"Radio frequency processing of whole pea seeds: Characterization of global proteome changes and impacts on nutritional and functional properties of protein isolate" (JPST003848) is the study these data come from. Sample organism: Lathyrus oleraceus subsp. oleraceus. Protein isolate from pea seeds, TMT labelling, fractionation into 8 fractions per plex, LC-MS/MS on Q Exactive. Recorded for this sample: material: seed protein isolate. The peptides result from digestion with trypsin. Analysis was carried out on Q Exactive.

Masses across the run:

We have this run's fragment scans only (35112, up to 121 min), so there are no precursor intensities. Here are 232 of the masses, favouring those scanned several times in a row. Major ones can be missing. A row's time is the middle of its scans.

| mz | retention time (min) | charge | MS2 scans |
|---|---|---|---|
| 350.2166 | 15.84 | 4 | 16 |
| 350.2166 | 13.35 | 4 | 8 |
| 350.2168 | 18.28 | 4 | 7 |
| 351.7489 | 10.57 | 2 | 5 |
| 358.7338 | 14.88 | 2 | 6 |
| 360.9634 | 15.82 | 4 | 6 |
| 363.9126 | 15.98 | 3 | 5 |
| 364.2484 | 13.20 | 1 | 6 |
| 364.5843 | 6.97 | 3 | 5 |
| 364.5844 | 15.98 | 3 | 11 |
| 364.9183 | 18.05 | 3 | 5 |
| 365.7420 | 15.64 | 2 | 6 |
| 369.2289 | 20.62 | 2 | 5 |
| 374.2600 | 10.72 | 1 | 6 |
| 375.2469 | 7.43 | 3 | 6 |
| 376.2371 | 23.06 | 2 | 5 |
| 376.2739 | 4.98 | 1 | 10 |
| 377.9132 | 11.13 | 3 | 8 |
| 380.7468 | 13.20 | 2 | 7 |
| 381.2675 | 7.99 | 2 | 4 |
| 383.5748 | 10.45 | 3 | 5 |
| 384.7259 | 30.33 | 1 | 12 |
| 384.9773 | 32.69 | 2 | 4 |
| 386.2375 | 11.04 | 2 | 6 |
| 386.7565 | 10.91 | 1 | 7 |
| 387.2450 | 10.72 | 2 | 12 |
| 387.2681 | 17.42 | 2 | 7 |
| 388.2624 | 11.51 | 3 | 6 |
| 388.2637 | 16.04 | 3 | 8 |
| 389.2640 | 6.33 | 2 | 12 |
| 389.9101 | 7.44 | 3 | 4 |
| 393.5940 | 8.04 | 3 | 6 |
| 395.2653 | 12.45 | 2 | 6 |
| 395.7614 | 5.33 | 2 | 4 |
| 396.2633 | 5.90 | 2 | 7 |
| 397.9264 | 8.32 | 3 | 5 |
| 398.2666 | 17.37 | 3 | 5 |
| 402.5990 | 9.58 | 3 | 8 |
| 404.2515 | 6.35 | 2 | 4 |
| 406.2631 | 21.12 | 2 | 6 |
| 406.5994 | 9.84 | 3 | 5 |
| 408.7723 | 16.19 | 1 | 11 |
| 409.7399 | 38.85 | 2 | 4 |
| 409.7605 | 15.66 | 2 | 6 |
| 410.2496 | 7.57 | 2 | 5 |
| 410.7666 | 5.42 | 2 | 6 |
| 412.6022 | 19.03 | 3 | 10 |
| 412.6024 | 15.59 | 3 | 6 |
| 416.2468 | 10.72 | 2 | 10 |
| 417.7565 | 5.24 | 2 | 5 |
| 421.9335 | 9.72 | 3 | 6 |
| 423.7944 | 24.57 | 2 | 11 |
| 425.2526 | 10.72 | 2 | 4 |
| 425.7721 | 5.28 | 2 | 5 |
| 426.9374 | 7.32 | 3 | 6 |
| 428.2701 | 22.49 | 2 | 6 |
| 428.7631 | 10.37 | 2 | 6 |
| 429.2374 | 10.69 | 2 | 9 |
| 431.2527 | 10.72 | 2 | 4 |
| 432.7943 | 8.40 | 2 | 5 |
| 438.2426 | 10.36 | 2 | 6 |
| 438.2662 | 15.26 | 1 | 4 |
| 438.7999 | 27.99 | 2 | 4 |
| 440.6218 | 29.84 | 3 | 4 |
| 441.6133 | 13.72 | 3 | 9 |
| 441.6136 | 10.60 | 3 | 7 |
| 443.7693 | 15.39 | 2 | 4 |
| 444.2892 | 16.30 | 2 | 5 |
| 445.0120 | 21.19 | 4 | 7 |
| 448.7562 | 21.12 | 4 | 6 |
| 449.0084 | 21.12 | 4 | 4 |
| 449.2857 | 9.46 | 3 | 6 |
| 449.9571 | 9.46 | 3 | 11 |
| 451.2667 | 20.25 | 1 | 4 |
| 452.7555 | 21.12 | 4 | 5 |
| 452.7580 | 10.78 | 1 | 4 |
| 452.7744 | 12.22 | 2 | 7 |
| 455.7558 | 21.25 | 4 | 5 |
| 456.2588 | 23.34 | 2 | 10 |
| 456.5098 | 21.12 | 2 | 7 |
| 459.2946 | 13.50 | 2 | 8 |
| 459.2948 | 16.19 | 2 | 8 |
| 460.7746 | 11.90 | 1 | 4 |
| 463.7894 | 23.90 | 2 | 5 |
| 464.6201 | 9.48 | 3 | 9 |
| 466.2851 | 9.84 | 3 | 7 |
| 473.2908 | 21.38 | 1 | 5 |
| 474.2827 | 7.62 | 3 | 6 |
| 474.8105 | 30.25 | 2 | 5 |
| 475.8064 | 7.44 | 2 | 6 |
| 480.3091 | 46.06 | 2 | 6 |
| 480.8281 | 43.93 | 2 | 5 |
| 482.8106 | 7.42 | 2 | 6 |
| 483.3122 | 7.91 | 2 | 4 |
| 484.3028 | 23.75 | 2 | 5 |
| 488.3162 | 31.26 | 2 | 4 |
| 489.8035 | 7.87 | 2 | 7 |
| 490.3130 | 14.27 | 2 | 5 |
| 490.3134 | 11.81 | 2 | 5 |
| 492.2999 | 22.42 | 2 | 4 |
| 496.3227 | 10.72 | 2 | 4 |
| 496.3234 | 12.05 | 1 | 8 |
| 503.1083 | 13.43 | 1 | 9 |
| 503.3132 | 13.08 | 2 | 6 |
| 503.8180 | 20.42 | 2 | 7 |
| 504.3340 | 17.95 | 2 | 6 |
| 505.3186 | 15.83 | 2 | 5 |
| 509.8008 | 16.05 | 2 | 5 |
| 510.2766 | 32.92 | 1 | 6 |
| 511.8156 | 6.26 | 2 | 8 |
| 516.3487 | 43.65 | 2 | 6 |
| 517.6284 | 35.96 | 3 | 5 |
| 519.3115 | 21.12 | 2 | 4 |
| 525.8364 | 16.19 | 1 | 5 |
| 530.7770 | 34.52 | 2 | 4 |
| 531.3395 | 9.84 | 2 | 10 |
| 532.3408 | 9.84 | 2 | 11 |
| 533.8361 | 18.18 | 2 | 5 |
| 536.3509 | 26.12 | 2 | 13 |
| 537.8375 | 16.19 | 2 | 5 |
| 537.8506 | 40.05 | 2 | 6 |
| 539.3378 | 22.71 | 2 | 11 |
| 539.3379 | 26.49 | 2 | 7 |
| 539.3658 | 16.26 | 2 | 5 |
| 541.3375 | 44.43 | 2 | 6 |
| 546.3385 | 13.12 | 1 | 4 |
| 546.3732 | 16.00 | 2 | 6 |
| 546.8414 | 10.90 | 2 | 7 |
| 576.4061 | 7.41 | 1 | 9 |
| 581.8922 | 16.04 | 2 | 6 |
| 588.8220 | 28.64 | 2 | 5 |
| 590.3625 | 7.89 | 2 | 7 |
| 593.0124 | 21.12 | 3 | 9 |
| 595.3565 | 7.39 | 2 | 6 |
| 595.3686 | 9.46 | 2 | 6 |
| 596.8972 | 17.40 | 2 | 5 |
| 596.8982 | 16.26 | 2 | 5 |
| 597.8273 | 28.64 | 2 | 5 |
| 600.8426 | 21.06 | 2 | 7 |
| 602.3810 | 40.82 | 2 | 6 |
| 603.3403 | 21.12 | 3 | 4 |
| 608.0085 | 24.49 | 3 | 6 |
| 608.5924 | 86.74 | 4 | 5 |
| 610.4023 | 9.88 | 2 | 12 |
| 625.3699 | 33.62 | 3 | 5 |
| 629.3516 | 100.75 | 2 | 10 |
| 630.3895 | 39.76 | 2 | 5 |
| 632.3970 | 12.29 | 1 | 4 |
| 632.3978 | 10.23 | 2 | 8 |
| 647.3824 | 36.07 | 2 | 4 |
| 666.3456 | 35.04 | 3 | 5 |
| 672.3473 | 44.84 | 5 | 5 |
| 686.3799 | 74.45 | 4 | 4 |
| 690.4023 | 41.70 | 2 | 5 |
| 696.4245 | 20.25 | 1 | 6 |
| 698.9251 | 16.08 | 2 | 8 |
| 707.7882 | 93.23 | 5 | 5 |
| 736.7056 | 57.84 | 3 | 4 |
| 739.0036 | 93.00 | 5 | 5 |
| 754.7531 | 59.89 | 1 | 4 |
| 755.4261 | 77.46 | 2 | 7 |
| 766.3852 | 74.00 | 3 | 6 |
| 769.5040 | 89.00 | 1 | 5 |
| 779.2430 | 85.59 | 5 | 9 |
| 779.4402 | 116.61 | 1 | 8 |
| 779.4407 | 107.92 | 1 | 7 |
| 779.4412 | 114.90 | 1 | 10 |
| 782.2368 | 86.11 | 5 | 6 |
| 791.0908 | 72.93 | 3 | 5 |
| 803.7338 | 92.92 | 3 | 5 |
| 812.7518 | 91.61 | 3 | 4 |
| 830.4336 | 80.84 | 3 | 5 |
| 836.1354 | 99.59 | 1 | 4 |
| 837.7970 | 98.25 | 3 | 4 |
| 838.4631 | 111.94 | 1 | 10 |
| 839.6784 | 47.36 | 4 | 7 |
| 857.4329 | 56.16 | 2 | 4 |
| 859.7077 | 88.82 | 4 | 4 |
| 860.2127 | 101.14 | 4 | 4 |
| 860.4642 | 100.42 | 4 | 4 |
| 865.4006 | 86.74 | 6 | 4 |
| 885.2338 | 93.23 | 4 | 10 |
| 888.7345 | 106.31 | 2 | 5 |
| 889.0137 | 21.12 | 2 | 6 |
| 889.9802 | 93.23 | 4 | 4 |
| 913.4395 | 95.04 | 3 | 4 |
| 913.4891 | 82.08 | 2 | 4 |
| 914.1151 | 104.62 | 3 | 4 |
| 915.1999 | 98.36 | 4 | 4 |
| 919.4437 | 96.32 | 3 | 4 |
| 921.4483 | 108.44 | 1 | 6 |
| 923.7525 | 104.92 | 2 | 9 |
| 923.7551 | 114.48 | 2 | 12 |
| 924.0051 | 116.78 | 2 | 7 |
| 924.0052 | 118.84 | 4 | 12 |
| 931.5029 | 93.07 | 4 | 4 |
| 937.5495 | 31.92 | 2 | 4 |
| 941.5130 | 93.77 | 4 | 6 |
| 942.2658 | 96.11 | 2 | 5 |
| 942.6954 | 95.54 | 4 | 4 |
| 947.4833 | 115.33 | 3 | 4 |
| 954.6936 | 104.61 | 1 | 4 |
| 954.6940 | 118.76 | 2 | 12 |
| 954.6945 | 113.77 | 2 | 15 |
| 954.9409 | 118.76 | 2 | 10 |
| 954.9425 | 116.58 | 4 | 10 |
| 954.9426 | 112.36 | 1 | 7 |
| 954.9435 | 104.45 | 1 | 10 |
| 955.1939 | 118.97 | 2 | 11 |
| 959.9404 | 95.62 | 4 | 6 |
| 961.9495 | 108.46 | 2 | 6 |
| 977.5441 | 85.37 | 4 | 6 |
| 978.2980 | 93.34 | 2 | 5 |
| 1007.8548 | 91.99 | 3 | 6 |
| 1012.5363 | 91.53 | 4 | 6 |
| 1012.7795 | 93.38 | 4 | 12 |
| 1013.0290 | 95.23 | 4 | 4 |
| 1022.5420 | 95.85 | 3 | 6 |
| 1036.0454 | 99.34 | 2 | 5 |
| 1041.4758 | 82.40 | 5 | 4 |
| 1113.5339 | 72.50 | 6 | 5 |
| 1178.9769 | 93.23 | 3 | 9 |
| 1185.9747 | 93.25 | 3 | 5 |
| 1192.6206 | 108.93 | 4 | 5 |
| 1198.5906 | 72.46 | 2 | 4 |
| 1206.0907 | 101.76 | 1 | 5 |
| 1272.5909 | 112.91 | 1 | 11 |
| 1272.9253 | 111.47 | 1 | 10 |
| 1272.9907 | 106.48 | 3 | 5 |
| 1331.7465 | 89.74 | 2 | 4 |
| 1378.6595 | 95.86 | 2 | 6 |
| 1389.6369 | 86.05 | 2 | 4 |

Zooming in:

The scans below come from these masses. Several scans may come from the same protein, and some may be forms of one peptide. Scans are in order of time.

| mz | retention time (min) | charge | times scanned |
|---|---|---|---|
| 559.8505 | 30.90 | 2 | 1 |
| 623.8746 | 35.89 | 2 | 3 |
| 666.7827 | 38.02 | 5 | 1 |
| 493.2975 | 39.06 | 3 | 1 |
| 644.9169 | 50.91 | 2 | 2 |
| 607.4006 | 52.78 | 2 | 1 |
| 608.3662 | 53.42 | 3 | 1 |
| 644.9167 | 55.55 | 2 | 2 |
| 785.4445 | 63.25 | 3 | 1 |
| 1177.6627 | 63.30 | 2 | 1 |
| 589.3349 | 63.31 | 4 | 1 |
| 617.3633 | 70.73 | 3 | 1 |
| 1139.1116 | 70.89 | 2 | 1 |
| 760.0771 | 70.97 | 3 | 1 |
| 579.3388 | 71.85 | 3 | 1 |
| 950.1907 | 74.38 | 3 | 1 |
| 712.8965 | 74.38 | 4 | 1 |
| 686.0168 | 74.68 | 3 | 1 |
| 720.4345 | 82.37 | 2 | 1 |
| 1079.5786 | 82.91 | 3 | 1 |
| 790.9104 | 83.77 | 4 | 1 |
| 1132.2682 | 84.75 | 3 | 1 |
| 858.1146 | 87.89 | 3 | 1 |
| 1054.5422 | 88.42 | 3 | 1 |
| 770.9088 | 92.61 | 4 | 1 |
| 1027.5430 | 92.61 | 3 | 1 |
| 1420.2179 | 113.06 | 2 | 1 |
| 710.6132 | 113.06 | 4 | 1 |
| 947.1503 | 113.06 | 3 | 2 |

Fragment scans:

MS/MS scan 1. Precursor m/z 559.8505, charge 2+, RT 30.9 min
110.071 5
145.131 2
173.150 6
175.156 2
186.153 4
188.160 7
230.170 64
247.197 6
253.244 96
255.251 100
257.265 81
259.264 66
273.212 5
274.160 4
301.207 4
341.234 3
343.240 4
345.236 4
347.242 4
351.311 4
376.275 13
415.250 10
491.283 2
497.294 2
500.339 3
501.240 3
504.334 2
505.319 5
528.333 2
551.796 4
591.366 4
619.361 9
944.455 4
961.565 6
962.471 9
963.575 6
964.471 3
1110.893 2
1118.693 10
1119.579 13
Suggested sequence: (tmt)-ANISAGK(tmt)
Est. probability: 0.90
Protein: T-complex protein 1 subunit epsilon (KIW84_052782, A0A9D4WQZ2)
Annotated peaks: y1 = 376.275; y3 = 504.334; y4 = 591.366; b1 = 301.207; b2 = 415.250; b3 = 528.333; a1 = 273.212; a3 = 500.339; parent = 1118.693; whole tag = 230.170

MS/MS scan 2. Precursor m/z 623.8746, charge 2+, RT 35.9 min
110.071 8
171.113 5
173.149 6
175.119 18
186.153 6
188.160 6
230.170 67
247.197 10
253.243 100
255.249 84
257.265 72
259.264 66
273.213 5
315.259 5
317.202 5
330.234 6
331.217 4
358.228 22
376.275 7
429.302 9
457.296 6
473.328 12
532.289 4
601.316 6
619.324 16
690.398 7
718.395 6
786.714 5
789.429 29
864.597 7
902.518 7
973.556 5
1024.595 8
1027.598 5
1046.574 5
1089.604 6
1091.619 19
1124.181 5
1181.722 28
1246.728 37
Suggested sequence: (tmt)-SSQSVALAVR
Est. probability: 0.90
Protein: Cullin-associated NEDD8-dissociated protein 1 (KIW84_040019, A0A9D4X8W1)
Annotated peaks: y1 = 175.119; y7++ = 358.228; b1 = 317.202; b3 = 532.289; b4 = 619.324; b5 = 718.395; b6 = 789.429; b7 = 902.518; b8 = 973.556; b4-H2O = 601.316; a5 = 690.398; parent = 1246.728; whole tag = 230.170

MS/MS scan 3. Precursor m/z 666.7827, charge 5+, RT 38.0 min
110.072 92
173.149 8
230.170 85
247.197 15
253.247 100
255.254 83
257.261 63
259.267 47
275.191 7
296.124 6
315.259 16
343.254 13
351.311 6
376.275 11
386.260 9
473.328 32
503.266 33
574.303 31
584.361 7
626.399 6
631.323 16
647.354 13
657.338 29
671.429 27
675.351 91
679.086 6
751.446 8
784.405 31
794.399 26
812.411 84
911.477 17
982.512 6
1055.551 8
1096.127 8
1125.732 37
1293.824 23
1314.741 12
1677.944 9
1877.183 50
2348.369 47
Suggested sequence: (tmt)-SADATHVAPSESAPEK(tmt)PAPK(tmt)PTPK(tmt)
Est. probability: 0.99
Protein: dihydrolipoyllysine-residue succinyltransferase (KIW84_020321, A0A9D4Y522)
Annotated peaks: y1 = 376.275; y2 = 473.328; y4 = 671.429; y6 = 1125.732; y8 = 1293.824; y11 = 1877.183; y11+++ = 626.399; y13+++ = 679.086; y16 = 2348.369; b3 = 503.266; b4 = 574.303; b5 = 675.351; b6 = 812.411; b7 = 911.477; b8 = 982.512; b5-H2O = 657.338; b6-H2O = 794.399; a5 = 647.354; int(PEK(tmt)) = 584.361; Imm-H = 110.072; whole tag = 230.170

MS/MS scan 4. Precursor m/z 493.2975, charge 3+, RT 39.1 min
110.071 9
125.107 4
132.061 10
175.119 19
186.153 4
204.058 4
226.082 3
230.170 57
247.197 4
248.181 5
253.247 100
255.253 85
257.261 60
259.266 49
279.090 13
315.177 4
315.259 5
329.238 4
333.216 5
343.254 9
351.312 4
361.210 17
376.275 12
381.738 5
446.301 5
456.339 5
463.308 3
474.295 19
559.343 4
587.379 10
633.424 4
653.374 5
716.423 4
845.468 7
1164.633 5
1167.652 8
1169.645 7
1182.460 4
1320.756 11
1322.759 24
Suggested sequence: (tmt)-MIIEETK(tmt)R
Est. probability: 0.99
Protein: T-complex protein 1 subunit epsilon (KIW84_052782, A0A9D4WQZ2)
Annotated peaks: y1 = 175.119; y3 = 633.424; y4++ = 381.738; y7++ = 559.343; b1 = 361.210; b2 = 474.295; b3 = 587.379; b4 = 716.423; b5 = 845.468; a1 = 333.216; a2 = 446.301; whole tag = 230.170

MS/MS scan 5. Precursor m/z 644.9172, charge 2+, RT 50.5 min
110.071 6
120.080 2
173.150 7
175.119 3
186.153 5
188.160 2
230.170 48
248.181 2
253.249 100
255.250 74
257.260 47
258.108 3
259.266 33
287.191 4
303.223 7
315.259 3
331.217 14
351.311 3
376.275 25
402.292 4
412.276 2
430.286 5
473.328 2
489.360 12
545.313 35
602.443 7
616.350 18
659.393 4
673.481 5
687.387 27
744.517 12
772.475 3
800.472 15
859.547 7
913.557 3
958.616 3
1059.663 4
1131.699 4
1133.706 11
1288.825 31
Suggested sequence: (tmt)-TVDAALIK(tmt)
Est. probability: 0.98
Protein: a variant or close relative of 60S ribosomal protein L6 (KIW84_052090, A0A9D4WR70)
Annotated peaks: y1 = 376.275; y2 = 489.360; y3 = 602.443; y4 = 673.481; y5 = 744.517; y6 = 859.547; y7 = 958.616; b1 = 331.217; b2 = 430.286; b3 = 545.313; b4 = 616.350; b5 = 687.387; b6 = 800.472; b7 = 913.557; b2-H2O = 412.276; a1 = 303.223; a2 = 402.292; a5 = 659.393; a6 = 772.475; parent = 1288.825; int(DAA) = 258.108; whole tag = 230.170

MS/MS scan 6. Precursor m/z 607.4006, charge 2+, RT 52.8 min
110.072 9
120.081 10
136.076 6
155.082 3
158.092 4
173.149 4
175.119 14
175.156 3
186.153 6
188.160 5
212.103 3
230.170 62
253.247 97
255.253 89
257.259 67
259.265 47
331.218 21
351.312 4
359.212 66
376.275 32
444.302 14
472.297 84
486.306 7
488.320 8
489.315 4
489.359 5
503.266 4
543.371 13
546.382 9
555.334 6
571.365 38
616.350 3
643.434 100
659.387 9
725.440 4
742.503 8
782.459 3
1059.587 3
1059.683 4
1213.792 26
Suggested sequence: (tmt)-ELVPGIK(tmt)
Est. probability: 0.99
Protein: hydroxyacylglutathione hydrolase (KIW84_021973, A0A9D5B4P6)
Annotated peaks: y1 = 376.275; y2 = 489.359; y3 = 546.382; y4 = 643.434; y5 = 742.503; b1 = 359.212; b2 = 472.297; b3 = 571.365; b5 = 725.440; a1 = 331.218; a2 = 444.302; a3 = 543.371; parent = 1213.792; int(PG) = 155.082; whole tag = 230.170

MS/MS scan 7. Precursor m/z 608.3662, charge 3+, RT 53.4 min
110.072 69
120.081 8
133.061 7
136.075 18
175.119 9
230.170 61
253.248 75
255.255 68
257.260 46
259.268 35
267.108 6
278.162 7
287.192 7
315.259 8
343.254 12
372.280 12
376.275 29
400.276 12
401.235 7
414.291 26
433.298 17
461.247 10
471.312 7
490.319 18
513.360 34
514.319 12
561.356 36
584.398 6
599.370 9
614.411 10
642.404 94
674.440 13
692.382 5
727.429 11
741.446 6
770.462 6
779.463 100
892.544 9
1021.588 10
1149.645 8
Suggested sequence: (tmt)-IAVEHLEQIANK(tmt)
Est. probability: 0.99
Protein: T-complex protein 1 subunit epsilon (KIW84_052782, A0A9D4WQZ2)
Annotated peaks: y1 = 376.275; y2 = 490.319; y3 = 561.356; y4 = 674.440; b1 = 343.254; b2 = 414.291; b3 = 513.360; b4 = 642.404; b5 = 779.463; b6 = 892.544; b7 = 1021.588; b8 = 1149.645; a1 = 315.259; a4 = 614.411; int(EH) = 267.108; Imm-H = 110.072; whole tag = 230.170

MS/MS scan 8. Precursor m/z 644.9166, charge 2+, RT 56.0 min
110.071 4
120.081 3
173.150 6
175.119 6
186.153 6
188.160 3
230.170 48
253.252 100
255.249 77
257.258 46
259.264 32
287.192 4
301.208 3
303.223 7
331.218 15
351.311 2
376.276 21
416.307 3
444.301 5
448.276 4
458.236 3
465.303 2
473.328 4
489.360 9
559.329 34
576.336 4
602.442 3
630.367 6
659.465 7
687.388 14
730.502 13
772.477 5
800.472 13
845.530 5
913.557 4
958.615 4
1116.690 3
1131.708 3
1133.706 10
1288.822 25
Suggested sequence: (tmt)-TLDAGLLK(tmt)
Est. probability: 0.99
Protein: 60S ribosomal protein L6 (KIW84_052090, A0A9D4WR70)
Annotated peaks: y1 = 376.276; y2 = 489.360; y3 = 602.442; y4 = 659.465; y5 = 730.502; y6 = 845.530; y7 = 958.615; b1 = 331.218; b2 = 444.301; b3 = 559.329; b4 = 630.367; b5 = 687.388; b6 = 800.472; b7 = 913.557; a1 = 303.223; a2 = 416.307; a6 = 772.477; parent = 1288.822; whole tag = 230.170

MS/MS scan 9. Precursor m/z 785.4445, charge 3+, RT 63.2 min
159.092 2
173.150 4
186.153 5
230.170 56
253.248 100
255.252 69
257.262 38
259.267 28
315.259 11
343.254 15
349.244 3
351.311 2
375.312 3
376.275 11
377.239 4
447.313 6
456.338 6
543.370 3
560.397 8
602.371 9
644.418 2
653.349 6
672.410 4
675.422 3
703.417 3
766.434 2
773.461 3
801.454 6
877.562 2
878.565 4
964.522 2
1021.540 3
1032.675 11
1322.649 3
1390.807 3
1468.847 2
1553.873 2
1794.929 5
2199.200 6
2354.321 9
Suggested sequence: (tmt)-ILSEEYGWDK(tmt)DLAK(tmt)
Est. probability: 0.99
Protein: Pre-tRNA nuclear export protein (KIW84_010203, A0A9D5BB72)
Annotated peaks: y1 = 376.275; y2 = 447.313; y3 = 560.397; y4 = 675.422; y5 = 1032.675; y8 = 1390.807; y9 = 1553.873; b1 = 343.254; b2 = 456.338; b3 = 543.370; b4 = 672.410; b5 = 801.454; b6 = 964.522; b7 = 1021.540; b9 = 1322.649; b11 = 1794.929; a1 = 315.259; a4 = 644.418; a5 = 773.461; parent = 2354.321; Imm-W = 159.092; whole tag = 230.170

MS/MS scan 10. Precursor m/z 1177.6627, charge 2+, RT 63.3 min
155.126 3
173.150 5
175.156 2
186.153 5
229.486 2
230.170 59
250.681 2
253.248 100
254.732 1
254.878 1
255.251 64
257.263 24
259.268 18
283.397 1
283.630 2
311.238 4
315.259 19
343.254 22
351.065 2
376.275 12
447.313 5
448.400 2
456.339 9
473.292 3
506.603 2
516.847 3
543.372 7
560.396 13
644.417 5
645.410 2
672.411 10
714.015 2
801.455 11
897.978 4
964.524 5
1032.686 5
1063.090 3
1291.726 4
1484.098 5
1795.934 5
The same neutral mass as scan 9, at another charge and at about the same time. Shared peaks include that scan's b3, b4, b5, b6, y1, y2, y3 and y5.
Suggested sequence: (tmt)-ILSEEYGWDK(tmt)DLAK(tmt)
Est. probability: 0.99
Protein: Pre-tRNA nuclear export protein (KIW84_010203, A0A9D5BB72)
Annotated peaks: y1 = 376.275; y2 = 447.313; y3 = 560.396; y5 = 1032.686; b1 = 343.254; b2 = 456.339; b3 = 543.372; b4 = 672.411; b5 = 801.455; b6 = 964.524; b11++ = 897.978; a1 = 315.259; a4 = 644.417; whole tag = 230.170

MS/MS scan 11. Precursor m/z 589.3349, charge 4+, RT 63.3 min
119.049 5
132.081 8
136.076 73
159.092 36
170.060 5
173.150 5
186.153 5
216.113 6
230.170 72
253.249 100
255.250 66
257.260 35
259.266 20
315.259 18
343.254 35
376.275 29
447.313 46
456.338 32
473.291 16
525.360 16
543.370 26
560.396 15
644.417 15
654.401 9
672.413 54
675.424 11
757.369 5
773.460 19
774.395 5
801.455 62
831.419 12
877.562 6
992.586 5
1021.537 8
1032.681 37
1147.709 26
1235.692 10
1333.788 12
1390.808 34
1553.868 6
The same neutral mass as scan 10, at another charge and at about the same time. Shared peaks include scan 10's b2, b3, b4, b5, y1, y2, y3 and y5.
Suggested sequence: (tmt)-ILSEEYGWDK(tmt)DLAK(tmt)
Est. probability: 0.99
Protein: Pre-tRNA nuclear export protein (KIW84_010203, A0A9D5BB72)
Annotated peaks: y1 = 376.275; y2 = 447.313; y3 = 560.396; y4 = 675.424; y5 = 1032.681; y6 = 1147.709; y7 = 1333.788; y8 = 1390.808; y9 = 1553.868; b1 = 343.254; b2 = 456.338; b3 = 543.370; b4 = 672.413; b5 = 801.455; b7 = 1021.537; b3-H2O = 525.360; b4-H2O = 654.401; a1 = 315.259; a4 = 644.417; a5 = 773.460; int(DK(tmt)) = 473.291; int(WDK(tmt)D) = 774.395; Imm-Y = 136.076; Imm-W = 159.092; whole tag = 230.170

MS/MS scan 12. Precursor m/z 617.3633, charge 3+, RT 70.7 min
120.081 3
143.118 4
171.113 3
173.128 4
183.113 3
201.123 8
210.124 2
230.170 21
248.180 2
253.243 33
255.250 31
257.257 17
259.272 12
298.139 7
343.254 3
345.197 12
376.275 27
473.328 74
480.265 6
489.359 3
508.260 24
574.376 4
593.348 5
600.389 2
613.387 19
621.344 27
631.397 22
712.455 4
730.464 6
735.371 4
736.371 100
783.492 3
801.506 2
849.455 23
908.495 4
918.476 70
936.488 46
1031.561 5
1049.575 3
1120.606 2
Suggested sequence: (tmt)-DYIDISIAVGTPK(tmt)
Est. probability: 0.99
Protein: dihydrolipoyllysine-residue succinyltransferase (KIW84_020321, A0A9D4Y522)
Annotated peaks: y1 = 376.275; y2 = 473.328; y3 = 574.376; y4 = 631.397; y5 = 730.464; y6 = 801.506; b1 = 345.197; b2 = 508.260; b3 = 621.344; b4 = 736.371; b5 = 849.455; b6 = 936.488; b7 = 1049.575; b8 = 1120.606; y4-H2O = 613.387; y5-H2O = 712.455; y6-H2O = 783.492; b6-H2O = 918.476; b7-H2O = 1031.561; a2 = 480.265; a3 = 593.348; a6 = 908.495; int(AV-CO) = 143.118; int(AV) = 171.113; int(IS-CO) = 173.128; int(IS-H2O) = 183.113; int(IS) = 201.123; whole tag = 230.170

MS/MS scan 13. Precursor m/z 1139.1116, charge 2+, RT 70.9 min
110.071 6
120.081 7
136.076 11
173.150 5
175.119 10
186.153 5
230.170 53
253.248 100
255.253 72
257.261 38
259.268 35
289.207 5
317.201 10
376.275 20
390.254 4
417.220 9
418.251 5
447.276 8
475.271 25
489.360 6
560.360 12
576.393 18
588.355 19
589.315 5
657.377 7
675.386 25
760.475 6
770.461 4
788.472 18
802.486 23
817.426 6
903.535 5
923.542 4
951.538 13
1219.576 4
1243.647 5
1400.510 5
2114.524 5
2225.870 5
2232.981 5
Suggested sequence: (tmt)-STGISLYYEMTPESLK(tmt)
Est. probability: 0.99
Protein: a variant or close relative of Pre-tRNA nuclear export protein (KIW84_010203, A0A9D5BB72)
Annotated peaks: y1 = 376.275; y2 = 489.360; y3 = 576.393; y5 = 802.486; y6 = 903.535; b1 = 317.201; b2 = 418.251; b3 = 475.271; b4 = 588.355; b5 = 675.386; b6 = 788.472; b7 = 951.538; b9 = 1243.647; b5-H2O = 657.377; b6-H2O = 770.461; a1 = 289.207; a2 = 390.254; a3 = 447.276; a4 = 560.360; a6 = 760.475; a7 = 923.542; Imm-Y = 136.076; whole tag = 230.170

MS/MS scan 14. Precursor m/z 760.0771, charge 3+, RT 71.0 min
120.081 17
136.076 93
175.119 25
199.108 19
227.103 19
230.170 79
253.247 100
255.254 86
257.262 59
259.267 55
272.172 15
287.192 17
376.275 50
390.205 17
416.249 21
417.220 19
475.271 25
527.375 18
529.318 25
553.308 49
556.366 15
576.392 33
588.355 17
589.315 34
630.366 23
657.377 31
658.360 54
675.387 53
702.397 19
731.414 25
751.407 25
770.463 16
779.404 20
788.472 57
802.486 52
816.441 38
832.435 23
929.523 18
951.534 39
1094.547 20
Suggested sequence: (tmt)-STGISLYYEMTPESLK(tmt) via the M+1 peak
Est. probability: 0.99
Protein: a variant or close relative of Pre-tRNA nuclear export protein (KIW84_010203, A0A9D5BB72)
Annotated peaks: y1 = 376.275; y3 = 576.392; y5 = 802.486; b3 = 475.271; b4 = 588.355; b5 = 675.387; b6 = 788.472; b7 = 951.534; b5-H2O = 657.377; b6-H2O = 770.463; Imm-Y = 136.076; whole tag = 230.170

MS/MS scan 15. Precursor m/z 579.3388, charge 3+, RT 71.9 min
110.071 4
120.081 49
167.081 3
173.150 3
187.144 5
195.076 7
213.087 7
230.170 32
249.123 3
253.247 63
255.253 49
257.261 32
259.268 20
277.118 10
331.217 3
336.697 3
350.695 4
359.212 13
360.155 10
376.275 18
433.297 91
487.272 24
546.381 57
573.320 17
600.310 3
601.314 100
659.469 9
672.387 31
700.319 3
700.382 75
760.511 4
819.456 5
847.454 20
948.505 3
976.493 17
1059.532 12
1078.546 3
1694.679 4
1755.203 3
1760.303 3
Suggested sequence: (tmt)-EQNVFETLIGK(tmt)
Est. probability: 0.99
Protein: T-complex protein 1 subunit epsilon (KIW84_052782, A0A9D4WQZ2)
Annotated peaks: y1 = 376.275; y2 = 433.297; y3 = 546.381; y4 = 659.469; y5 = 760.511; b1 = 359.212; b2 = 487.272; b3 = 601.314; b4 = 700.382; b5 = 847.454; b6 = 976.493; b7-H2O = 1059.532; a1 = 331.217; a3 = 573.320; a4 = 672.387; a5 = 819.456; a6 = 948.505; int(FE-CO) = 249.123; int(FE) = 277.118; Imm-F = 120.081; whole tag = 230.170

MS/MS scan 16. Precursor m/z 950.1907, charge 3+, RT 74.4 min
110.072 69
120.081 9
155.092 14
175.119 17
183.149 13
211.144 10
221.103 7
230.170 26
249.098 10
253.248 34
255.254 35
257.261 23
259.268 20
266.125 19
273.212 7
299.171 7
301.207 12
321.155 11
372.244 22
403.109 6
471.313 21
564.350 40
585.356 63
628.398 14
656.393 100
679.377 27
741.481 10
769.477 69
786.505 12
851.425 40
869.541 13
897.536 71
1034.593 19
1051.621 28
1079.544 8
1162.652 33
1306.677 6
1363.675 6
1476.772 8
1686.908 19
Suggested sequence: (tmt)-AAVNALQHQPIINAVIDGDDIIYR
Est. probability: 0.99
Protein: dihydrolipoyllysine-residue succinyltransferase (KIW84_020321, A0A9D4Y522)
Annotated peaks: y1 = 175.119; y4 = 564.350; y5 = 679.377; y7 = 851.425; y9 = 1079.544; y12 = 1363.675; y13 = 1476.772; y15 = 1686.908; b1 = 301.207; b2 = 372.244; b3 = 471.313; b4 = 585.356; b5 = 656.393; b6 = 769.477; b7 = 897.536; b8 = 1034.593; b9 = 1162.652; y2-NH3 = 321.155; a1 = 273.212; a5 = 628.398; a6 = 741.481; a7 = 869.541; int(PI-CO) = 183.149; int(PI) = 211.144; int(QH) = 266.125; int(NAL) = 299.171; int(DGDD) = 403.109; Imm-H = 110.072; whole tag = 230.170

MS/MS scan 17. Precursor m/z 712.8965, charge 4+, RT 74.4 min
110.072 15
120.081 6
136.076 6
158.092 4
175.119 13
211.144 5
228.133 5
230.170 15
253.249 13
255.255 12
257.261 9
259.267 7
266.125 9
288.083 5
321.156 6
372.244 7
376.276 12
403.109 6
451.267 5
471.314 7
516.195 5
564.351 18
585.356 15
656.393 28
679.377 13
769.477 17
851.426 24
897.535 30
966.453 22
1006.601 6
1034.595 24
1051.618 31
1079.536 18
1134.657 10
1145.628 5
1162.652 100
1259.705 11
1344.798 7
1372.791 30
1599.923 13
Same neutral mass as scan 16, in a different charge state and at about the same time. Shared peaks include scan 16's b7, b8, b9, y1, y4, y5, y7 and y9.
Suggested sequence: (tmt)-AAVNALQHQPIINAVIDGDDIIYR
Est. probability: 0.99
Protein: dihydrolipoyllysine-residue succinyltransferase (KIW84_020321, A0A9D4Y522)
Annotated peaks: y1 = 175.119; y3 = 451.267; y4 = 564.351; y5 = 679.377; y7 = 851.426; y8 = 966.453; y9 = 1079.536; b2 = 372.244; b3 = 471.314; b4 = 585.356; b5 = 656.393; b6 = 769.477; b7 = 897.535; b8 = 1034.595; b9 = 1162.652; b10 = 1259.705; b11 = 1372.791; b13 = 1599.923; y1-NH3 = 158.092; y2-NH3 = 321.156; b9-NH3 = 1145.628; a8 = 1006.601; a9 = 1134.657; a11 = 1344.798; int(PI) = 211.144; int(IN) = 228.133; int(QH) = 266.125; int(DGD) = 288.083; int(DGDD) = 403.109; Imm-H = 110.072; Imm-Y = 136.076; whole tag = 230.170

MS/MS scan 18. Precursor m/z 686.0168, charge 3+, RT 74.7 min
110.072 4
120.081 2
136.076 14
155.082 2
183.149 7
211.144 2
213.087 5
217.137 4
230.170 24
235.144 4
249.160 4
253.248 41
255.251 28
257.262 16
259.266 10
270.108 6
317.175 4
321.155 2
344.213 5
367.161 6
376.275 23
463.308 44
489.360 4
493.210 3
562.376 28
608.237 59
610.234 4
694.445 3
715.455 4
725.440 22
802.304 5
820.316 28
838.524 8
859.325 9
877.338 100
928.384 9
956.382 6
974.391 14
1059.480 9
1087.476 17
Suggested sequence: [+229.1629]-NC[+45.9877]DPDGPLMLYVSK[+229.1629]
Est. probability: 0.90
Protein: Pre-tRNA nuclear export protein (KIW84_010203, A0A9D5BB72)
Annotated peaks: y1 = 376.275; y2 = 463.308; y3 = 562.376; y4 = 725.440; y5 = 838.524; b1 = 344.213; b2 = 493.210; b3 = 608.237; b5 = 820.316; b6 = 877.338; b7 = 974.391; b8 = 1087.476; b5-H2O = 802.304; b6-H2O = 859.325; b7-H2O = 956.382; a8 = 1059.480; int(GP) = 155.082; int(PL-CO) = 183.149; int(PL) = 211.144; int(DP) = 213.087; int(PDG) = 270.108; int(PDGP) = 367.161; Imm-Y = 136.076; whole tag = 230.170

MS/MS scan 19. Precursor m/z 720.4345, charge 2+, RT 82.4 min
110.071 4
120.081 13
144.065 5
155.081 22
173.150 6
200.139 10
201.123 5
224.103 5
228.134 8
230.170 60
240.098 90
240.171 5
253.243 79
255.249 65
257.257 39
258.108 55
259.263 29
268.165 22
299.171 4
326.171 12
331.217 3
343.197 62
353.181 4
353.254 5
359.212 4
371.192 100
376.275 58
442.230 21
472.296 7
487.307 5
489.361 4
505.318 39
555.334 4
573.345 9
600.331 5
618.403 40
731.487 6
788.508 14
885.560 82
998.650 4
Suggested sequence: (ac)-TNIALPGILEK(tmt)
Est. probability: 0.99
Protein: Cullin-associated NEDD8-dissociated protein 1 (KIW84_040019, A0A9D4X8W1)
Annotated peaks: y1 = 376.275; y2 = 505.318; y3 = 618.403; y4 = 731.487; y5 = 788.508; y6 = 885.560; y7 = 998.650; b1 = 144.065; b2 = 258.108; b3 = 371.192; b4 = 442.230; y2-H2O = 487.307; b2-H2O = 240.098; b3-H2O = 353.181; a3 = 343.197; int(PG) = 155.081; int(NI-CO) = 200.139; int(NI) = 228.134; int(LPG) = 268.165; int(NIA) = 299.171; whole tag = 230.170

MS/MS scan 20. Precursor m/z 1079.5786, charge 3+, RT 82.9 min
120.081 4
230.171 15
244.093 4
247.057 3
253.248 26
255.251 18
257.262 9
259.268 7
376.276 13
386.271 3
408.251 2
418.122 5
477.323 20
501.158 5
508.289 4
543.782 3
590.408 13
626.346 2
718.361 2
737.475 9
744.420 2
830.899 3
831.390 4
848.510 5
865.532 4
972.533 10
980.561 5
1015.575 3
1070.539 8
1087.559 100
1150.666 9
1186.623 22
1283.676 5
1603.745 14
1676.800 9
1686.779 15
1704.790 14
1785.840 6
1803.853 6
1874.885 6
Suggested sequence: [+229.1629]-RQETVEDVPC[+45.9877]GNTVALVGLDQFITK[+229.1629]
Est. probability: 0.90
Protein: Pre-tRNA nuclear export protein (KIW84_010203, A0A9D5BB72)
Annotated peaks: y1 = 376.276; y2 = 477.323; y3 = 590.408; y4 = 737.475; y5 = 865.532; y6 = 980.561; y8 = 1150.666; b1 = 386.271; b4 = 744.420; b6 = 972.533; b7 = 1087.559; b8 = 1186.623; b9 = 1283.676; b12 = 1603.745; b13 = 1704.790; b14 = 1803.853; b15 = 1874.885; y5-NH3 = 848.510; b3-NH3 = 626.346; b7-NH3 = 1070.539; b13-H2O = 1686.779; b14-H2O = 1785.840; a13 = 1676.800; int(DQ) = 244.093; int(PC[+45.9877]) = 247.057; int(PC[+45.9877]GN) = 418.122; Imm-F = 120.081; whole tag = 230.171

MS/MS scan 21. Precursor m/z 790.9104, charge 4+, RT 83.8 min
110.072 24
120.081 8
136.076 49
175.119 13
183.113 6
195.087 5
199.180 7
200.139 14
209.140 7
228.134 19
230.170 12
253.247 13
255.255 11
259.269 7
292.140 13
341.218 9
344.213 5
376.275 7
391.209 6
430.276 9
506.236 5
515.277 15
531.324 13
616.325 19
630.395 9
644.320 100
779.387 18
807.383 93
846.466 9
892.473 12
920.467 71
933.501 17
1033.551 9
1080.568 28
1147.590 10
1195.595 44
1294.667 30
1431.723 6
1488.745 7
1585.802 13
Suggested sequence: (tmt)-NGNEYLINLIDSPGHVDFSSEVTAALR
Est. probability: 0.99
Protein: Pre-tRNA nuclear export protein (KIW84_010203, A0A9D5BB72)
Annotated peaks: y1 = 175.119; y4 = 430.276; y5 = 531.324; y6 = 630.395; y8 = 846.466; y9 = 933.501; y10 = 1080.568; y11 = 1195.595; y12 = 1294.667; y13 = 1431.723; y14 = 1488.745; y15 = 1585.802; b1 = 344.213; b3 = 515.277; b4 = 644.320; b5 = 807.383; b6 = 920.467; b7 = 1033.551; b8 = 1147.590; a4 = 616.325; a5 = 779.387; a6 = 892.473; int(GH) = 195.087; int(IN-CO) = 200.139; int(IN) = 228.134; int(PGH) = 292.140; int(LIN) = 341.218; int(PGHV) = 391.209; int(PGHVD) = 506.236; Imm-H = 110.072; Imm-F = 120.081; Imm-Y = 136.076; whole tag = 230.170

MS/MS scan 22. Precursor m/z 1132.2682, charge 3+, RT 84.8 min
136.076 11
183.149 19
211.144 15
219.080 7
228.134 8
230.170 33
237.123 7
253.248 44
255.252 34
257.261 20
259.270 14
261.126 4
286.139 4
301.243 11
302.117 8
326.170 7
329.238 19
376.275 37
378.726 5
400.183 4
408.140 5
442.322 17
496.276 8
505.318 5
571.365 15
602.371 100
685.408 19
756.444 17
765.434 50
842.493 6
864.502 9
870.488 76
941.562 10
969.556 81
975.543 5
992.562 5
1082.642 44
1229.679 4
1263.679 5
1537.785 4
Suggested sequence: (tmt)-VIENANVIM(ox)ATYEDPLLGDVQVYPEK(tmt)
Est. probability: 0.99
Protein: Pre-tRNA nuclear export protein (KIW84_010203, A0A9D5BB72)
Annotated peaks: y1 = 376.275; y2 = 505.318; y3 = 602.371; y4 = 765.434; y5 = 864.502; y6 = 992.562; y9 = 1263.679; b1 = 329.238; b2 = 442.322; b3 = 571.365; b4 = 685.408; b5 = 756.444; b6 = 870.488; b7 = 969.556; b8 = 1082.642; b9 = 1229.679; y6-NH3 = 975.543; a1 = 301.243; a6 = 842.493; a7 = 941.562; int(PL-CO) = 183.149; int(PL) = 211.144; int(M(ox)A) = 219.080; int(VQ) = 228.134; int(IM(ox)) = 261.126; int(LGD) = 286.139; int(DPL) = 326.170; int(GDVQ) = 400.183; int(YED) = 408.140; int(PLLGD) = 496.276; Imm-Y = 136.076; whole tag = 230.170

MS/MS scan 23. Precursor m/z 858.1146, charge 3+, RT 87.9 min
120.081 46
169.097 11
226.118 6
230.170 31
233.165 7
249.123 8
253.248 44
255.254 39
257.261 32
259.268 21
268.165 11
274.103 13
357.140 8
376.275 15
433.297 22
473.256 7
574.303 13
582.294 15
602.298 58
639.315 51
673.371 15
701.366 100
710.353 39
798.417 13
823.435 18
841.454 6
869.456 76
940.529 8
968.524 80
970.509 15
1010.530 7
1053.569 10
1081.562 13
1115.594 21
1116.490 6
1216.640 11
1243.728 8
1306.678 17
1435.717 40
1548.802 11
Suggested sequence: [+229.1629]-ENEVPAVFTGDTLFIAGC[+45.9877]GK[+229.1629]
Est. probability: 0.90
Protein: hydroxyacylglutathione hydrolase (KIW84_021973, A0A9D5B4P6)
Annotated peaks: y1 = 376.275; y2 = 433.297; y3 = 582.294; y4 = 639.315; y5 = 710.353; y6 = 823.435; y7 = 970.509; b2 = 473.256; b3 = 602.298; b4 = 701.366; b5 = 798.417; b6 = 869.456; b7 = 968.524; b8 = 1115.594; b9 = 1216.640; a3 = 574.303; a4 = 673.371; a7 = 940.529; int(PA) = 169.097; int(FT) = 249.123; int(VPA) = 268.165; int(TGD) = 274.103; Imm-F = 120.081; whole tag = 230.170

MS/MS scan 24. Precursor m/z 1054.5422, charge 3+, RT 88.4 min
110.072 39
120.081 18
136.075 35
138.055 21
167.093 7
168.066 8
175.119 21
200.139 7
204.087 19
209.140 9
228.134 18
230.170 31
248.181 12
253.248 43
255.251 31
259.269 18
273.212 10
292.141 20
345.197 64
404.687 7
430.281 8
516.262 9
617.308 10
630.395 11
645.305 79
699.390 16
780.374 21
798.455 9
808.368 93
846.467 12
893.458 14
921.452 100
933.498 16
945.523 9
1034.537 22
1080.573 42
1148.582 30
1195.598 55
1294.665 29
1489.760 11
Against scan 21, this peptide measures about 0.99 Da heavier. The peaks in common include that scan's y1, y4, y6, y8, y9, y10, y11 and y12. Shifted by that mass: scan 21's b1 to 345.197, b3 to 516.262, b4 to 645.305, b5 to 808.368, b6 to 921.452.
Suggested sequence: (tmt)-N(deam)GNEYLINLIDSPGHVDFSSEVTAALR
Est. probability: 0.98
Protein: Pre-tRNA nuclear export protein (KIW84_010203, A0A9D5BB72)
Annotated peaks: y1 = 175.119; y4 = 430.281; y6 = 630.395; y8 = 846.467; y9 = 933.498; y10 = 1080.573; y11 = 1195.598; y12 = 1294.665; b1 = 345.197; b3 = 516.262; b4 = 645.305; b5 = 808.368; b6 = 921.452; b7 = 1034.537; b8 = 1148.582; a4 = 617.308; a5 = 780.374; a6 = 893.458; int(IN-CO) = 200.139; int(IN) = 228.134; int(PGH) = 292.141; Imm-H = 110.072; Imm-F = 120.081; Imm-Y = 136.075; whole tag = 230.170

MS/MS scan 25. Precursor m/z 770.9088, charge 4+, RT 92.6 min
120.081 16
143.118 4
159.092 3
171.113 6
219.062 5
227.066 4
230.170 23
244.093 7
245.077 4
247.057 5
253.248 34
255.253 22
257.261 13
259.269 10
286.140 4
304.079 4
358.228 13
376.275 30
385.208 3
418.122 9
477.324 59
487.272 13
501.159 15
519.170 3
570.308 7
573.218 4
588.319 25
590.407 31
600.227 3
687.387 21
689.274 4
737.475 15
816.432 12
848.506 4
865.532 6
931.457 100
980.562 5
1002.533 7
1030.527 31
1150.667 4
Compared with scan 20, the neutral mass is about 156.11 Da lighter. Shared peaks include scan 20's y1, y2, y3, y4, y5, y6 and y8. Moved by the same mass: that scan's b4 to 588.319 (b3 here), b6 to 816.432 (b5 here), b7 to 931.457 (b6 here), b8 to 1030.527 (b7 here).
Suggested sequence: [+229.1629]-QETVEDVPC[+45.9877]GNTVALVGLDQFITK[+229.1629]
Est. probability: 0.90
Protein: Pre-tRNA nuclear export protein (KIW84_010203, A0A9D5BB72)
Annotated peaks: y1 = 376.275; y2 = 477.324; y3 = 590.407; y4 = 737.475; y5 = 865.532; y6 = 980.562; y8 = 1150.667; b1 = 358.228; b2 = 487.272; b3 = 588.319; b4 = 687.387; b5 = 816.432; b6 = 931.457; b7 = 1030.527; y5-NH3 = 848.506; b3-H2O = 570.308; a7 = 1002.533; int(VA-CO) = 143.118; int(VA) = 171.113; int(PC[+45.9877]-CO) = 219.062; int(ED-H2O) = 227.066; int(DQ) = 244.093; int(ED) = 245.077; int(PC[+45.9877]) = 247.057; int(GLD) = 286.140; int(PC[+45.9877]G) = 304.079; int(VGLD) = 385.208; int(PC[+45.9877]GN) = 418.122; int(PC[+45.9877]GNT) = 519.170; Imm-F = 120.081; whole tag = 230.170

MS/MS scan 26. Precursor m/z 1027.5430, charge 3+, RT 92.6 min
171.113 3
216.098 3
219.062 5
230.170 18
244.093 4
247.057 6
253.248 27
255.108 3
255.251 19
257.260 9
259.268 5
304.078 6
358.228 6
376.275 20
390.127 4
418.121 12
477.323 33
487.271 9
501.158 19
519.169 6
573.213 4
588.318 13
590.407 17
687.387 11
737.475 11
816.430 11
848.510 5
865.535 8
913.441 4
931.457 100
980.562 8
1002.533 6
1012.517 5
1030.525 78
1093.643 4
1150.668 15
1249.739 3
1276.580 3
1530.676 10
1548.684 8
The same neutral mass as scan 25, at another charge and at about the same time. The peaks in common include that scan's b7, y1, y2, y3, y4, y5, y6 and y8.
Suggested sequence: [+229.1629]-QETVEDVPC[+45.9877]GNTVALVGLDQFITK[+229.1629]
Est. probability: 0.90
Protein: Pre-tRNA nuclear export protein (KIW84_010203, A0A9D5BB72)
Annotated peaks: y1 = 376.275; y2 = 477.323; y3 = 590.407; y4 = 737.475; y5 = 865.535; y6 = 980.562; y7 = 1093.643; y8 = 1150.668; y9 = 1249.739; b1 = 358.228; b2 = 487.271; b3 = 588.318; b4 = 687.387; b5 = 816.430; b6 = 931.457; b7 = 1030.525; b9 = 1276.580; b12 = 1548.684; y5-NH3 = 848.510; b6-H2O = 913.441; b7-H2O = 1012.517; b12-H2O = 1530.676; a7 = 1002.533; int(VA) = 171.113; int(NT) = 216.098; int(PC[+45.9877]-CO) = 219.062; int(DQ) = 244.093; int(PC[+45.9877]) = 247.057; int(PC[+45.9877]G) = 304.078; int(PC[+45.9877]GN) = 418.121; int(PC[+45.9877]GNT) = 519.169; whole tag = 230.170

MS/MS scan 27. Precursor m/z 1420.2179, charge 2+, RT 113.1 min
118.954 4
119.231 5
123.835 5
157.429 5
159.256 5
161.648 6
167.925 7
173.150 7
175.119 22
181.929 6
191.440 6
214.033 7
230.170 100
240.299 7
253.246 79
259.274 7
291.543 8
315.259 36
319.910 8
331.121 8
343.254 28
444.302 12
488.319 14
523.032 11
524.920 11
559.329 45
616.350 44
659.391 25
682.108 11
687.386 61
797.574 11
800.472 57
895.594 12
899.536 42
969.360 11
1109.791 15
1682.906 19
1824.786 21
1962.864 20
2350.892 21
Suggested sequence: [+229.1629]-ITDGALVVVDC[+45.9877]VEGVC[+45.9877]VQTETVLR
Est. probability: 0.90
Protein: Pre-tRNA nuclear export protein (KIW84_010203, A0A9D5BB72)
Annotated peaks: y1 = 175.119; y4 = 488.319; b1 = 343.254; b2 = 444.302; b3 = 559.329; b4 = 616.350; b5 = 687.386; b6 = 800.472; b7 = 899.536; y16-NH3 = 1824.786; a1 = 315.259; a5 = 659.391; whole tag = 230.170

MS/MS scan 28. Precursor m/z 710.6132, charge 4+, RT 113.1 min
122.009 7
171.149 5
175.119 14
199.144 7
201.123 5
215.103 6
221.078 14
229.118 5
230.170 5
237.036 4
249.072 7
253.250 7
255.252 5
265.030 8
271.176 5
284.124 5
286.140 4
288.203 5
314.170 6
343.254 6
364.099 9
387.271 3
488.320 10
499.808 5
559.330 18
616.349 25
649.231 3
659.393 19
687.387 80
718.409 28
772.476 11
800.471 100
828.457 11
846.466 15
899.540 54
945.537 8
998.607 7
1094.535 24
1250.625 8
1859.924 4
Same neutral mass as scan 27, in a different charge state and at about the same time. The peaks in common include that scan's b1, b3, b4, b5, b6, b7, y1 and y4.
Suggested sequence: [+229.1629]-ITDGALVVVDC[+45.9877]VEGVC[+45.9877]VQTETVLR
Est. probability: 0.90
Protein: Pre-tRNA nuclear export protein (KIW84_010203, A0A9D5BB72)
Annotated peaks: y1 = 175.119; y2 = 288.203; y3 = 387.271; y4 = 488.320; y6 = 718.409; y7 = 846.466; y8 = 945.537; y9 = 1094.535; y11 = 1250.625; b1 = 343.254; b3 = 559.330; b4 = 616.349; b5 = 687.387; b6 = 800.471; b7 = 899.540; b8 = 998.607; y2-NH3 = 271.176; y7-H2O = 828.457; a5 = 659.393; a6 = 772.476; int(VV-CO) = 171.149; int(VV) = 199.144; int(TV) = 201.123; int(VD) = 215.103; int(C[+45.9877]V-CO) = 221.078; int(VE) = 229.118; int(DC[+45.9877]-CO) = 237.036; int(C[+45.9877]V) = 249.072; int(DC[+45.9877]) = 265.030; int(VEG) = 286.140; int(VVD) = 314.170; int(VDC[+45.9877]) = 364.099; whole tag = 230.170

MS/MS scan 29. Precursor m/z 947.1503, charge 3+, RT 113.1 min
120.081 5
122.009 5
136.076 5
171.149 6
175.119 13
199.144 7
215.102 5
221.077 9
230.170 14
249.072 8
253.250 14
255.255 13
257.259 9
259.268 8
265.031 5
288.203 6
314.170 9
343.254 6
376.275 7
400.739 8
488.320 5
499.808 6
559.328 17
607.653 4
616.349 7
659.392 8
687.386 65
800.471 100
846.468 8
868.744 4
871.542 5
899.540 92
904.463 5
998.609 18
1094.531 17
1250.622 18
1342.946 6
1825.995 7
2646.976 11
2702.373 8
The same neutral mass as scan 28, at another charge and at about the same time. Recurring here: that scan's b7, b8, y1, y2, y4, y7, y9 and y11.
Suggested sequence: [+229.1629]-ITDGALVVVDC[+45.9877]VEGVC[+45.9877]VQTETVLR
Est. probability: 0.90
Protein: Pre-tRNA nuclear export protein (KIW84_010203, A0A9D5BB72)
Annotated peaks: y1 = 175.119; y2 = 288.203; y4 = 488.320; y7 = 846.468; y9 = 1094.531; y11 = 1250.622; b1 = 343.254; b3 = 559.328; b4 = 616.349; b5 = 687.386; b6 = 800.471; b7 = 899.540; b8 = 998.609; a5 = 659.392; a7 = 871.542; int(VV-CO) = 171.149; int(VV) = 199.144; int(VD) = 215.102; int(C[+45.9877]V-CO) = 221.077; int(C[+45.9877]V) = 249.072; int(DC[+45.9877]) = 265.031; int(VVD) = 314.170; whole tag = 230.170

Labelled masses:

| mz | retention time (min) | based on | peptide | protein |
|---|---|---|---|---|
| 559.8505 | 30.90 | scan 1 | (tmt)-ANISAGK(tmt) | T-complex protein 1 subunit epsilon (A0A9D4WQZ2) |
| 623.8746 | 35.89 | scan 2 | (tmt)-SSQSVALAVR | Cullin-associated NEDD8-dissociated protein 1 (A0A9D4X8W1) |
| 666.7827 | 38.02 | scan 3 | (tmt)-SADATHVAPSESAPEK(tmt)PAPK(tmt)PTPK(tmt) | dihydrolipoyllysine-residue succinyltransferase (A0A9D4Y522) |
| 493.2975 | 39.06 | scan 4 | (tmt)-MIIEETK(tmt)R | T-complex protein 1 subunit epsilon (A0A9D4WQZ2) |
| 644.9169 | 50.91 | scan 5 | (tmt)-TVDAALIK(tmt) | a variant or close relative of 60S ribosomal protein L6 (A0A9D4WR70) |
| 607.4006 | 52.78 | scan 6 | (tmt)-ELVPGIK(tmt) | hydroxyacylglutathione hydrolase (A0A9D5B4P6) |
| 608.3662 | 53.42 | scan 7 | (tmt)-IAVEHLEQIANK(tmt) | T-complex protein 1 subunit epsilon (A0A9D4WQZ2) |
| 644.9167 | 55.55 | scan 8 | (tmt)-TLDAGLLK(tmt) | 60S ribosomal protein L6 (A0A9D4WR70) |
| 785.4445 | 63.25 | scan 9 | (tmt)-ILSEEYGWDK(tmt)DLAK(tmt) | Pre-tRNA nuclear export protein (A0A9D5BB72) |
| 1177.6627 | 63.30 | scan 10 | (tmt)-ILSEEYGWDK(tmt)DLAK(tmt) | Pre-tRNA nuclear export protein (A0A9D5BB72) |
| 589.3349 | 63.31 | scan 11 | (tmt)-ILSEEYGWDK(tmt)DLAK(tmt) | Pre-tRNA nuclear export protein (A0A9D5BB72) |
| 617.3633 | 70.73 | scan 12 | (tmt)-DYIDISIAVGTPK(tmt) | dihydrolipoyllysine-residue succinyltransferase (A0A9D4Y522) |
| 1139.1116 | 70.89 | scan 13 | (tmt)-STGISLYYEMTPESLK(tmt) | a variant or close relative of Pre-tRNA nuclear export protein (A0A9D5BB72) |
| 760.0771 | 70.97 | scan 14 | (tmt)-STGISLYYEMTPESLK(tmt) via the M+1 peak | a variant or close relative of Pre-tRNA nuclear export protein (A0A9D5BB72) |
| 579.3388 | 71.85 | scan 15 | (tmt)-EQNVFETLIGK(tmt) | T-complex protein 1 subunit epsilon (A0A9D4WQZ2) |
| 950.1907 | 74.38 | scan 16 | (tmt)-AAVNALQHQPIINAVIDGDDIIYR | dihydrolipoyllysine-residue succinyltransferase (A0A9D4Y522) |
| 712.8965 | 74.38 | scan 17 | (tmt)-AAVNALQHQPIINAVIDGDDIIYR | dihydrolipoyllysine-residue succinyltransferase (A0A9D4Y522) |
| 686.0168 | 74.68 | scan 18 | [+229.1629]-NC[+45.9877]DPDGPLMLYVSK[+229.1629] | Pre-tRNA nuclear export protein (A0A9D5BB72) |
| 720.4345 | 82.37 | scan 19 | (ac)-TNIALPGILEK(tmt) | Cullin-associated NEDD8-dissociated protein 1 (A0A9D4X8W1) |
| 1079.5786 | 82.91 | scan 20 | [+229.1629]-RQETVEDVPC[+45.9877]GNTVALVGLDQFITK[+229.1629] | Pre-tRNA nuclear export protein (A0A9D5BB72) |
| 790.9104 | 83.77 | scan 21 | (tmt)-NGNEYLINLIDSPGHVDFSSEVTAALR | Pre-tRNA nuclear export protein (A0A9D5BB72) |
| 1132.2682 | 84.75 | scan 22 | (tmt)-VIENANVIM(ox)ATYEDPLLGDVQVYPEK(tmt) | Pre-tRNA nuclear export protein (A0A9D5BB72) |
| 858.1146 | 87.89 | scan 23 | [+229.1629]-ENEVPAVFTGDTLFIAGC[+45.9877]GK[+229.1629] | hydroxyacylglutathione hydrolase (A0A9D5B4P6) |
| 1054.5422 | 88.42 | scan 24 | (tmt)-N(deam)GNEYLINLIDSPGHVDFSSEVTAALR | Pre-tRNA nuclear export protein (A0A9D5BB72) |
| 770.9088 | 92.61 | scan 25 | [+229.1629]-QETVEDVPC[+45.9877]GNTVALVGLDQFITK[+229.1629] | Pre-tRNA nuclear export protein (A0A9D5BB72) |
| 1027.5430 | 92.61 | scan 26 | [+229.1629]-QETVEDVPC[+45.9877]GNTVALVGLDQFITK[+229.1629] | Pre-tRNA nuclear export protein (A0A9D5BB72) |
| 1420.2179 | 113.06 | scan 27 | [+229.1629]-ITDGALVVVDC[+45.9877]VEGVC[+45.9877]VQTETVLR | Pre-tRNA nuclear export protein (A0A9D5BB72) |
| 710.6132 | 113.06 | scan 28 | [+229.1629]-ITDGALVVVDC[+45.9877]VEGVC[+45.9877]VQTETVLR | Pre-tRNA nuclear export protein (A0A9D5BB72) |
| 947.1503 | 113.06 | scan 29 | [+229.1629]-ITDGALVVVDC[+45.9877]VEGVC[+45.9877]VQTETVLR | Pre-tRNA nuclear export protein (A0A9D5BB72) |

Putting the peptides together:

- Scans 1, 4, 7 and 15: 4 peptides of T-complex protein 1 subunit epsilon (KIW84_052782, A0A9D4WQZ2). These scans cover residues 32-38, 139-150, 389-396 and 499-509 of its 535 residues.
- Scans 2 and 19: 2 peptides of Cullin-associated NEDD8-dissociated protein 1 (KIW84_040019, A0A9D4X8W1). These scans cover residues 2-12 and 717-726 of its 1218 residues.
- Scans 3, 12, 16 and 17: 3 peptides of dihydrolipoyllysine-residue succinyltransferase (KIW84_020321, A0A9D4Y522). These scans cover residues 166-189 and 294-330 of its 458 residues.
- Scans 5 and 8: 2 peptides of 60S ribosomal protein L6 (KIW84_052090, A0A9D4WR70) or of its close relatives.
- Scans 6 and 23: 2 peptides of hydroxyacylglutathione hydrolase (KIW84_021973, A0A9D5B4P6). These scans cover residues 68-74 and 125-144 of its 258 residues.
- Scans 9, 10, 11, 13, 14, 18, 20, 21, 22, 24, 25, 26, 27, 28 and 29: 8 peptides of Pre-tRNA nuclear export protein (KIW84_010203, A0A9D5BB72) or of its close relatives.